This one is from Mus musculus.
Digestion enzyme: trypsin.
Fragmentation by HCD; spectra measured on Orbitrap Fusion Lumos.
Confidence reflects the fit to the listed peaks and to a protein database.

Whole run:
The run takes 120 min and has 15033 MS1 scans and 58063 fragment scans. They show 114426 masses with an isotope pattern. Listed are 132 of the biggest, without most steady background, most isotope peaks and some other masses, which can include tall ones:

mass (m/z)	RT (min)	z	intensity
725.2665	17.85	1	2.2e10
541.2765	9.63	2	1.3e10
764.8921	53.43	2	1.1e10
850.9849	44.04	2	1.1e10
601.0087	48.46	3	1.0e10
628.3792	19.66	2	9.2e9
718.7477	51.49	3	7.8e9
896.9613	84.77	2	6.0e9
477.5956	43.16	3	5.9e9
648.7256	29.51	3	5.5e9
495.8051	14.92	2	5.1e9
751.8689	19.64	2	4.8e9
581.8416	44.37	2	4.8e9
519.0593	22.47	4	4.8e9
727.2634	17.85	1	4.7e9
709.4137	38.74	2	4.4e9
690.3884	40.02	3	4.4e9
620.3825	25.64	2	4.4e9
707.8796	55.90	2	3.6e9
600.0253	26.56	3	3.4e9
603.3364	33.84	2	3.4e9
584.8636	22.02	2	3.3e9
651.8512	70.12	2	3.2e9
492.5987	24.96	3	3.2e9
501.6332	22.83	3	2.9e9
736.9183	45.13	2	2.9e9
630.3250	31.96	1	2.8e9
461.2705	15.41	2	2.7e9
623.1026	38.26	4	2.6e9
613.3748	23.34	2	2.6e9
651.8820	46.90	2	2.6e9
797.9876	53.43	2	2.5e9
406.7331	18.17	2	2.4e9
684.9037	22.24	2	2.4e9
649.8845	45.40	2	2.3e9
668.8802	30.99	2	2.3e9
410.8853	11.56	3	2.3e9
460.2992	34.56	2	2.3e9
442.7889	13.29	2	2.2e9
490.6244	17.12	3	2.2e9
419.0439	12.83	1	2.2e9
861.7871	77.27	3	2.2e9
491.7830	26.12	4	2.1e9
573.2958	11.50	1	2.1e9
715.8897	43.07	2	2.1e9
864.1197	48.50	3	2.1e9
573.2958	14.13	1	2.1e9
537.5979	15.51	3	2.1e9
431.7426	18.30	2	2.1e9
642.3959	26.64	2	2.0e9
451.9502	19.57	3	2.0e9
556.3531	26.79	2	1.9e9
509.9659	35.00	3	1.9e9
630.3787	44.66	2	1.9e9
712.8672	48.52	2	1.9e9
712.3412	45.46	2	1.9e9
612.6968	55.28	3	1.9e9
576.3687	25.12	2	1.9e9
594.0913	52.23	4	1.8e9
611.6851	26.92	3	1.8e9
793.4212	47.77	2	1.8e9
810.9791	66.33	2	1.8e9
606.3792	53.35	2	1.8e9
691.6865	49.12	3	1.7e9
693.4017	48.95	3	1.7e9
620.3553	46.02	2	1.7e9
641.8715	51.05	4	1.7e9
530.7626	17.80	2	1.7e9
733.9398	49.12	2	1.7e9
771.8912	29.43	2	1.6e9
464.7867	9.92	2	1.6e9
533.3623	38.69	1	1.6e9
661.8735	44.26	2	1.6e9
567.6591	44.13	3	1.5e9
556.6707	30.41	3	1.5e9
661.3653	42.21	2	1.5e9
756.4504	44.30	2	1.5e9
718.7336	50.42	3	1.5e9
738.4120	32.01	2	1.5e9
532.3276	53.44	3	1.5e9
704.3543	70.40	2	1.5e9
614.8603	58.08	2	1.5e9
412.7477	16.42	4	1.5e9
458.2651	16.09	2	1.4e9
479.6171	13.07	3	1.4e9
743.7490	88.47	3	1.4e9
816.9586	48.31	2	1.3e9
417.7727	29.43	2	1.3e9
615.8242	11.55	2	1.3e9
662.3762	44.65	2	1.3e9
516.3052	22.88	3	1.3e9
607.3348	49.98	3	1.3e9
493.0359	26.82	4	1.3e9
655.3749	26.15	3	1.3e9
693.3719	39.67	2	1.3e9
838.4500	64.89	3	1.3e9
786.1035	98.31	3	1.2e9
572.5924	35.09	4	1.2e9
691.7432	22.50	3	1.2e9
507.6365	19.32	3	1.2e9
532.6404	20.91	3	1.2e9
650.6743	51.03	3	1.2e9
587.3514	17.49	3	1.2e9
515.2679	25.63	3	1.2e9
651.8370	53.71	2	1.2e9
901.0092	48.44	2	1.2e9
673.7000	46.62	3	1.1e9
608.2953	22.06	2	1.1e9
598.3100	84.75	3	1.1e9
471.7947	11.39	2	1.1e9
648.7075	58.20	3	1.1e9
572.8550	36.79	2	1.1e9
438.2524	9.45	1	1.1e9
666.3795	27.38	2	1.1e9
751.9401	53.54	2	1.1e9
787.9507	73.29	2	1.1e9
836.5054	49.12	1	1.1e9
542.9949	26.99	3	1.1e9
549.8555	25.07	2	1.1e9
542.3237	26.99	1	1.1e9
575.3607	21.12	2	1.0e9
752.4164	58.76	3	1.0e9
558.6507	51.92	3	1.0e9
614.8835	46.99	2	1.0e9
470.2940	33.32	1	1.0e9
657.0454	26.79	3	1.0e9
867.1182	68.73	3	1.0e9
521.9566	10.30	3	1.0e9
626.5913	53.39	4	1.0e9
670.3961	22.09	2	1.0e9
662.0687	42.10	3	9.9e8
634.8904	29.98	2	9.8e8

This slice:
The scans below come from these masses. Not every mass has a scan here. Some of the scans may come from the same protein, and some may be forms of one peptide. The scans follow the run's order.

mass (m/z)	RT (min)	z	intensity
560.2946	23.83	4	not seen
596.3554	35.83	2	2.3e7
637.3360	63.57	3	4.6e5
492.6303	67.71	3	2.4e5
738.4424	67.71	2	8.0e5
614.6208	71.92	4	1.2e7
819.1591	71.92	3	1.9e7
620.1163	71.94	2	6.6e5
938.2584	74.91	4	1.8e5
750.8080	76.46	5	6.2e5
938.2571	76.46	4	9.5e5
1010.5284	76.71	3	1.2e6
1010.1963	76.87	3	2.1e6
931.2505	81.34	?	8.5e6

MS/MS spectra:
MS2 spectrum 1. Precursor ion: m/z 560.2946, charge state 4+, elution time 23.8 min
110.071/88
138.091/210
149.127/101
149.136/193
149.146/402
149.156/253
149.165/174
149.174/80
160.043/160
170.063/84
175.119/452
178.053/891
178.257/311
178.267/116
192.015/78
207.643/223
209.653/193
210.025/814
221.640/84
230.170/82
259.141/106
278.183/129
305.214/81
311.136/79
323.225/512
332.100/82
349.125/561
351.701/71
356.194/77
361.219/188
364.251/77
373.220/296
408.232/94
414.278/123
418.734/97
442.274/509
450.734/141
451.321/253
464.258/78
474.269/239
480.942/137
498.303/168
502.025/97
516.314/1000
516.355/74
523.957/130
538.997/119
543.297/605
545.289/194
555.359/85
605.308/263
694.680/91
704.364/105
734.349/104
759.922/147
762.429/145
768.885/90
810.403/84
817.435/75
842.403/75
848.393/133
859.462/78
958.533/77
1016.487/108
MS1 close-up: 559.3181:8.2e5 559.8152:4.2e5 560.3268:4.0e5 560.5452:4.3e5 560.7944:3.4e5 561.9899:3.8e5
Peptide candidates: not identified

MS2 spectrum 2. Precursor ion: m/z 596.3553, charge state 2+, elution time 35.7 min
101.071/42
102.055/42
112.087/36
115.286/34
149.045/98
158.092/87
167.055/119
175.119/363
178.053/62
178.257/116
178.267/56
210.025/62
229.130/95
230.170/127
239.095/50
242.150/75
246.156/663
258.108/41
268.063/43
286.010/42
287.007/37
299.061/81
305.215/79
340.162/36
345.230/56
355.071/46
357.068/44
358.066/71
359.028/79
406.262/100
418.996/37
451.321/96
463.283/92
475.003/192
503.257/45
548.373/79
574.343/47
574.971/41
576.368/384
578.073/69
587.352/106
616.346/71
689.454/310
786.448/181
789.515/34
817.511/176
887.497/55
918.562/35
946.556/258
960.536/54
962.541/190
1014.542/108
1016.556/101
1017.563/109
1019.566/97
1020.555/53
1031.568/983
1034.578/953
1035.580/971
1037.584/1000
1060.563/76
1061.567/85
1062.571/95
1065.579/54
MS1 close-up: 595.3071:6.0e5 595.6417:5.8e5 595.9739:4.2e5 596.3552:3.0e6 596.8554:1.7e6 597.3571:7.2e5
Peptide candidates:
- [TMTpro]-TGILQEAR (prob. 99%)
Source protein: Synaptopodin 2-like protein (Synpo2l, Q8BWB1)
Annotation: 175.12 y1, 246.16 y2, 503.26 y4, 616.35 y5, 786.45 y7, 406.26 b1, 463.28 b2, 576.37 b3, 689.45 b4, 817.51 b5, 946.56 b6, 158.09 y1-NH3, 229.13 y2-NH3, 548.37 a3, 789.52 a5, 918.56 a6, 587.35 precursor-H2O++, 101.07 imm Q, 102.06 imm E, 112.09 imm R-NH3, 305.22 tag ion

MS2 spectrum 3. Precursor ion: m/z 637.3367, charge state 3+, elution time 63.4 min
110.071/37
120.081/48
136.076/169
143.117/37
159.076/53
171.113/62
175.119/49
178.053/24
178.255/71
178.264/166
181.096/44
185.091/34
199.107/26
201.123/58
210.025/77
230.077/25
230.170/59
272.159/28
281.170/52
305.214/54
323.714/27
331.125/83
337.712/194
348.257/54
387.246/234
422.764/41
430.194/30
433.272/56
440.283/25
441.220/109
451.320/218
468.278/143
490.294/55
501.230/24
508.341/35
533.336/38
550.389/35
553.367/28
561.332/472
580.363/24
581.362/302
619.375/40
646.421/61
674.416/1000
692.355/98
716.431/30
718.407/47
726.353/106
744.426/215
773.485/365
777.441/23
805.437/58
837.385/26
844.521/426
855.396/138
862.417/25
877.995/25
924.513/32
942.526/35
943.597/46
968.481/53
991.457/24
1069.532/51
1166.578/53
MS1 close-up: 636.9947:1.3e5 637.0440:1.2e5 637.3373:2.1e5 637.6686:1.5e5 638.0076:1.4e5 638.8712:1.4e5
Peptide candidates:
- [TMTpro]-YIYPTIEGLDHER (prob. 99%)
Source protein: Neuroblastoma amplified sequence (Nbas, E9Q411)
Annotation: 175.12 y1, 441.22 y3, 726.35 y6, 855.40 y7, 968.48 y8, 1069.53 y9, 1166.58 y10, 468.28 b1, 581.36 b2, 744.43 b3, 942.53 b5, 837.39 y7-H2O, 924.51 b5-H2O, 440.28 a1, 553.37 a2, 716.43 a3, 110.07 imm H, 136.08 imm Y, 305.21 tag ion

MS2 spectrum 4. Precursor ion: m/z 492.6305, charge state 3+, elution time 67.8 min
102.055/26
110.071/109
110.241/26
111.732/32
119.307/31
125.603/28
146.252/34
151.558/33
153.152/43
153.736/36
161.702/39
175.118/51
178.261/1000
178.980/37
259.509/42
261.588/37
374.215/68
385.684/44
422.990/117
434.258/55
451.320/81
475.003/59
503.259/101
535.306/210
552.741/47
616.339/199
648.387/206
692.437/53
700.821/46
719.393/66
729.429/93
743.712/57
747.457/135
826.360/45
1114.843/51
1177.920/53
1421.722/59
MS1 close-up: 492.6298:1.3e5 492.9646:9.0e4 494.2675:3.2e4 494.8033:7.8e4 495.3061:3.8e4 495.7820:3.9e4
Peptide candidates:
- [TMTpro]-TELVLLEQAR (prob. 99%)
Source protein: AHNAK nucleoprotein 2 (Ahnak2, A0A7N9VR94)
Annotation: 175.12 y1, 374.22 y3, 503.26 y4, 616.34 y5, 729.43 y6, 535.31 b2, 648.39 b3, 747.46 b4, 102.06 imm E

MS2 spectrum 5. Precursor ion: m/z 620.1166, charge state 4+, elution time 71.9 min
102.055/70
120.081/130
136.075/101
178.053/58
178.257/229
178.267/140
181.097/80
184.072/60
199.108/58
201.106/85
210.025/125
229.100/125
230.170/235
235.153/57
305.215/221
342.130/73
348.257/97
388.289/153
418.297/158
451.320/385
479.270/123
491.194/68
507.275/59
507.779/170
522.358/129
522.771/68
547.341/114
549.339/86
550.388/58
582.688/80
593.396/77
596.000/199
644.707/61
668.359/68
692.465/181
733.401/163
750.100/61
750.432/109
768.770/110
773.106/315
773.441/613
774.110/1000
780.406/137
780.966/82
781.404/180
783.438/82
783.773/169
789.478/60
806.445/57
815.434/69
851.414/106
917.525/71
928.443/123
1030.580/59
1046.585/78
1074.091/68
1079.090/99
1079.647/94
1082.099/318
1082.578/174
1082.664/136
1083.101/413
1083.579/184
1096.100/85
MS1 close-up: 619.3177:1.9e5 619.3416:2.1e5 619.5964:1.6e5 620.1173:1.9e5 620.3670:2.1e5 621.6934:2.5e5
Peptide candidates:
- [TMTpro]-LEGELALADK[TMTpro]DVAAK[TMTpro], carrying a sodium ion in place of a proton (+21.982 Da) at an undetermined site (prob. 90%)
Source protein: AHNAK nucleoprotein 2 (Ahnak2, A0A7N9VR94)
Annotation: 451.32 y1, 522.36 y2, 593.40 y3, 692.47 y4, 780.97 y9++, 1030.58 y14++, 418.30 b1, 547.34 b2, 733.40 b4, 917.53 b6, 789.48 y5-H2O, 102.06 imm E, 305.22 tag ion

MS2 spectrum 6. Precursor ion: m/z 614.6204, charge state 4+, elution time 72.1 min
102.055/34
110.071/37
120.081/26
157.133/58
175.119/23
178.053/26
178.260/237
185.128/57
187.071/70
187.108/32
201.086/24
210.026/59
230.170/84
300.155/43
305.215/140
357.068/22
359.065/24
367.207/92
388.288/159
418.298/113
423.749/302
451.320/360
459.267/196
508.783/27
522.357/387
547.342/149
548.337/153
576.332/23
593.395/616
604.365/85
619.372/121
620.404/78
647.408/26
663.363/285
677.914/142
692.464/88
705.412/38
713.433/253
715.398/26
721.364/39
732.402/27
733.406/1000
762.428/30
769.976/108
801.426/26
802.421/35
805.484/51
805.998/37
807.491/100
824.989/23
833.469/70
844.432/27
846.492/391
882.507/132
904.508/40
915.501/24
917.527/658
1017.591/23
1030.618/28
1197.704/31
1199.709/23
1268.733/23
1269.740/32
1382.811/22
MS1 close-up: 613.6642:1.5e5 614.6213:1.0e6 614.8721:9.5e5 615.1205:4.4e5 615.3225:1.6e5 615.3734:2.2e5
Compared with scan 5, this peptide measures about 21.98 Da lighter. Shared peaks include that scan's b1, b2, b4, b6, y1, y2, y3 and y4. Moved by the same mass, divided by the ion's charge: that scan's y9++ to 769.98.
Peptide candidates:
- [TMTpro]-LEGELALADK[TMTpro]DVAAK[TMTpro] (prob. 99%)
Source protein: AHNAK nucleoprotein 2 (Ahnak2, A0A7N9VR94)
Annotation: 451.32 y1, 522.36 y2, 593.40 y3, 692.46 y4, 807.49 y5, 620.40 y6++, 677.91 y7++, 713.43 y8++, 769.98 y9++, 418.30 b1, 547.34 b2, 604.37 b3, 733.41 b4, 846.49 b5, 917.53 b6, 1030.62 b7, 824.99 b10++, 882.51 b11++, 715.40 b4-H2O, 705.41 a4, 157.13 int LA-CO, 185.13 int LA, 187.07 int EG, 300.16 int GEL, 548.34 int DK[TMTpro], 619.37 int ADK[TMTpro], 647.41 int K[TMTpro]DV, 663.36 int DK[TMTpro]D, 762.43 int DK[TMTpro]DV, 102.06 imm E, 305.22 tag ion

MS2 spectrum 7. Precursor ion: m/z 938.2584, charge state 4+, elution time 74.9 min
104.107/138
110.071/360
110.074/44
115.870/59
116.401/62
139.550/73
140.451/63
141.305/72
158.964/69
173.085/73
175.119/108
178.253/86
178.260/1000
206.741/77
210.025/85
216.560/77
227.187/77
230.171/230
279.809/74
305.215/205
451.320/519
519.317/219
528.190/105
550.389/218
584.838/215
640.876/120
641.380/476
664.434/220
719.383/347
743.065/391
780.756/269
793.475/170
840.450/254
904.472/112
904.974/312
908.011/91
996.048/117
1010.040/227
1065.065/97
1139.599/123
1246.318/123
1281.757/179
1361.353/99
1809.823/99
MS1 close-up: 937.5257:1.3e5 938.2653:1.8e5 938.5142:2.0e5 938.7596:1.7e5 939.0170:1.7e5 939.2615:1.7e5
Peptide candidates:
- [TMTpro]-K[TMTpro]DGQMLPGEDEPLHALVTANTMENVK[TMTpro] (prob. 99%)
Source protein: Splicing factor 1 (Sf1, Q64213)
Annotation: 451.32 y1, 550.39 y2, 664.43 y3, 793.48 y4, 1139.60 y7, 519.32 b4++, 584.84 b5++, 1281.76 b6, 641.38 b6++, 840.45 b10++, 904.97 b11++, 1010.04 b13++, 719.38 b14+++, 743.07 b15+++, 780.76 b16+++, 110.07 imm H, 305.22 tag ion

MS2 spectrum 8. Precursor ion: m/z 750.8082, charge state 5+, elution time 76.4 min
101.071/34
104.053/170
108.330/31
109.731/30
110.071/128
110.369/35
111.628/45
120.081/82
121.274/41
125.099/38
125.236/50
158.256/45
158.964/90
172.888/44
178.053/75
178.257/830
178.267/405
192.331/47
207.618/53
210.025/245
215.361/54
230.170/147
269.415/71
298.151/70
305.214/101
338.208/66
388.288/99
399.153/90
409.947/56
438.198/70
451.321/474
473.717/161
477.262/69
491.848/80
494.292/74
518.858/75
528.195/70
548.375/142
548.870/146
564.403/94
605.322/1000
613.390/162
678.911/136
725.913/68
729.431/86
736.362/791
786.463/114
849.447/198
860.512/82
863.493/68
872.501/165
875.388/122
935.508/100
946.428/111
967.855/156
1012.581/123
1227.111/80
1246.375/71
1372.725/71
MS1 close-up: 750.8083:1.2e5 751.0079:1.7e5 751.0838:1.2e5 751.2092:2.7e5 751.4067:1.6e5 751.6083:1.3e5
Peptide candidates:
- [TMTpro]-DGQMLPGEDEPLHALVTANTMENVK[TMTpro]K[TMTpro] (prob. 99%)
Source protein: Splicing factor 1 (Sf1, Q64213)
Annotation: 451.32 y1, 491.85 y3++, 548.87 y4++, 613.39 y5++, 678.91 y6++, 729.43 y7++, 786.46 y8++, 872.50 y10++, 935.51 y20+++, 967.86 y21+++, 477.26 b2, 605.32 b3, 736.36 b4, 849.45 b5, 863.49 y10-H2O++, 399.15 int PGED, 528.20 int PGEDE, 101.07 imm Q, 104.05 imm M, 110.07 imm H, 305.21 tag ion

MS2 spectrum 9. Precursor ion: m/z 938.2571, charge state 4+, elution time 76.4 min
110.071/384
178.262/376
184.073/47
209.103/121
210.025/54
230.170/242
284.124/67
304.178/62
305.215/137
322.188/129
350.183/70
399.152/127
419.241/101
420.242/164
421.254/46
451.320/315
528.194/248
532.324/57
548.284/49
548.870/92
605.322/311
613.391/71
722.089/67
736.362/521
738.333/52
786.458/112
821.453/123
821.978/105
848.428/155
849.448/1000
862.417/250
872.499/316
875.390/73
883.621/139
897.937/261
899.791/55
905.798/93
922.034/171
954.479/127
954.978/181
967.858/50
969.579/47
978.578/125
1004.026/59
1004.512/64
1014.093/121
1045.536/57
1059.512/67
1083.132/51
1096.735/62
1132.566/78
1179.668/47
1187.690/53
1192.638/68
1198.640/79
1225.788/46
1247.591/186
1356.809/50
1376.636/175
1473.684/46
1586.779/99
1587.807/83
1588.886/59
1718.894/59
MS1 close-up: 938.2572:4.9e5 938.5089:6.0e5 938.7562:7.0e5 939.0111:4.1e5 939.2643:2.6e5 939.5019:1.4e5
Same neutral mass as scan 8, in a different charge state and at about the same time. Shared peaks include that scan's b4, b5, y1, y4++, y5++, y8++, y10++ and y21+++.
Peptide candidates:
- [TMTpro]-DGQMLPGEDEPLHALVTANTMENVK[TMTpro]K[TMTpro] (prob. 99%)
Source protein: Splicing factor 1 (Sf1, Q64213)
Annotation: 451.32 y1, 883.62 y2, 1096.74 y4, 548.87 y4++, 1225.79 y5, 613.39 y5++, 1356.81 y6, 786.46 y8++, 821.98 y9++, 872.50 y10++, 922.03 y11++, 978.58 y12++, 1014.09 y13++, 722.09 y14+++, 1187.69 y16++, 967.86 y21+++, 420.24 b1, 605.32 b3, 736.36 b4, 849.45 b5, 1132.57 b8, 1247.59 b9, 1376.64 b10, 1473.68 b11, 1586.78 b12, 862.42 b13++, 897.94 b14++, 954.48 b15++, 969.58 y12-H2O++, 1045.54 b17-H2O++, 821.45 a5, 209.10 int HA, 284.12 int PGE, 322.19 int LHA, 399.15 int PGED, 419.24 int PLHA, 421.25 int HALV, 528.19 int PGEDE, 532.32 int PLHAL, 110.07 imm H, 305.22 tag ion, 954.98 b15++ M+1

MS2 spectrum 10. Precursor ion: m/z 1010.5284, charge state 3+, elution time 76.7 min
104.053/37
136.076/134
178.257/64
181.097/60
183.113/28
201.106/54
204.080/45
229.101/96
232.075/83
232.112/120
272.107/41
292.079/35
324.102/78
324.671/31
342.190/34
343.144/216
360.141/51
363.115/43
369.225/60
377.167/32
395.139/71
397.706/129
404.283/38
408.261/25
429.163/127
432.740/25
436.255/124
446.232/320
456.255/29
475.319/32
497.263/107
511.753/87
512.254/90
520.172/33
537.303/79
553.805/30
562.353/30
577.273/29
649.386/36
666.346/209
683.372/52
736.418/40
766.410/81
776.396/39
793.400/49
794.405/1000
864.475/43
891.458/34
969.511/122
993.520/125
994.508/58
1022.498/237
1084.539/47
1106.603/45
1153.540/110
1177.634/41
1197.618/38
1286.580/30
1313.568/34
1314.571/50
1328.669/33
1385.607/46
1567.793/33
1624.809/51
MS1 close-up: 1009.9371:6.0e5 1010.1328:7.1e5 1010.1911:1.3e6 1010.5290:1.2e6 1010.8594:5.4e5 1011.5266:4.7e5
Peptide candidates:
- [TMTpro]-VASSSQELAQVGPAAMLN[Deamidated]GQSLQSPPR selected as M+1 (prob. 90%)
Source protein: Synaptopodin 2-like protein (Synpo2l, Q8BWB1)
Annotation: 369.23 y3, 456.26 y4, 969.51 y9, 1084.54 y10, 1197.62 y11, 1328.67 y12, 1567.79 y15, 1624.81 y16, 404.28 b1, 475.32 b2, 562.35 b3, 649.39 b4, 736.42 b5, 864.48 b6, 993.52 b7, 1106.60 b8, 1177.63 b9, 104.05 imm M

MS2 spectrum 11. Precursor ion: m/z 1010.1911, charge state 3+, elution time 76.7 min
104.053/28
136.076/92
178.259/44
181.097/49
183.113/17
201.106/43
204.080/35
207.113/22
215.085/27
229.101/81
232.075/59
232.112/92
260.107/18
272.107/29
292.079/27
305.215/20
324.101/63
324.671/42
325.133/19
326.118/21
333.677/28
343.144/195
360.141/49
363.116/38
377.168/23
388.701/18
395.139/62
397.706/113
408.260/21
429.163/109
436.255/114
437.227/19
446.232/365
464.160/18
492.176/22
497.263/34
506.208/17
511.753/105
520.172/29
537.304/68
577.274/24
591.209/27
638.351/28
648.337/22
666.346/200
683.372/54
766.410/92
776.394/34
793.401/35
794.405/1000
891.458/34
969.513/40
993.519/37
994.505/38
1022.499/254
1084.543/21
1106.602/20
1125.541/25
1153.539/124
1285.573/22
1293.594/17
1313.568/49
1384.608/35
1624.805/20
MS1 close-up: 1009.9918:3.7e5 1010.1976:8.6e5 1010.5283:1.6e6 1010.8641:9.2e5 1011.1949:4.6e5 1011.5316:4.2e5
Peptide candidates:
- [TMTpro]-VASSSQELAQVGPAAMLN[Deamidated]GQSLQSPPR (prob. 60%)
Source protein: Synaptopodin 2-like protein (Synpo2l, Q8BWB1), if the peptide is right
Annotation: 969.51 y9, 1084.54 y10, 1624.81 y16, 993.52 b7, 1106.60 b8, 104.05 imm M, 305.22 tag ion

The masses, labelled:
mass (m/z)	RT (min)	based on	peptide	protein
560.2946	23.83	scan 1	unknown	-
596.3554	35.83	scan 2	[TMTpro]-TGILQEAR	Synpo2l
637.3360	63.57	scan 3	[TMTpro]-YIYPTIEGLDHER	Nbas
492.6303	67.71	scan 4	[TMTpro]-TELVLLEQAR	Ahnak2
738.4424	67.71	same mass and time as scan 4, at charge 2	[TMTpro]-TELVLLEQAR	Ahnak2
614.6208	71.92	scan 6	[TMTpro]-LEGELALADK[TMTpro]DVAAK[TMTpro]	Ahnak2
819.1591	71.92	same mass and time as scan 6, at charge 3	[TMTpro]-LEGELALADK[TMTpro]DVAAK[TMTpro]	Ahnak2
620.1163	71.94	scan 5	[TMTpro]-LEGELALADK[TMTpro]DVAAK[TMTpro] and a sodium ion in place of a proton (+21.982 Da), position not fixed by the fragments	Ahnak2
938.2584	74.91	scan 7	[TMTpro]-K[TMTpro]DGQMLPGEDEPLHALVTANTMENVK[TMTpro]	Sf1
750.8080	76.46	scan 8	[TMTpro]-DGQMLPGEDEPLHALVTANTMENVK[TMTpro]K[TMTpro]	Sf1
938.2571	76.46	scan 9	[TMTpro]-DGQMLPGEDEPLHALVTANTMENVK[TMTpro]K[TMTpro]	Sf1
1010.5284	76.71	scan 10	[TMTpro]-VASSSQELAQVGPAAMLN[Deamidated]GQSLQSPPR selected as M+1	Synpo2l
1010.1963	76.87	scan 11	[TMTpro]-VASSSQELAQVGPAAMLN[Deamidated]GQSLQSPPR (uncertain)	Synpo2l, if the peptide is right
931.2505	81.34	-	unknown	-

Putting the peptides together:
- Scans 2 and 10: 2 peptides of Synaptopodin 2-like protein (Synpo2l, Q8BWB1). These scans cover residues 395-421 and 618-625 of its 975 residues. Scan 11 may belong here too.
- Scans 4, 5 and 6: 2 peptides of AHNAK nucleoprotein 2 (Ahnak2, A0A7N9VR94). These scans cover residues 649-663 and 3479-3488 of its 3501 residues.
- Scans 7, 8 and 9: 2 peptides of Splicing factor 1 (Sf1, Q64213). These scans cover residues 191-217 of its 653 residues.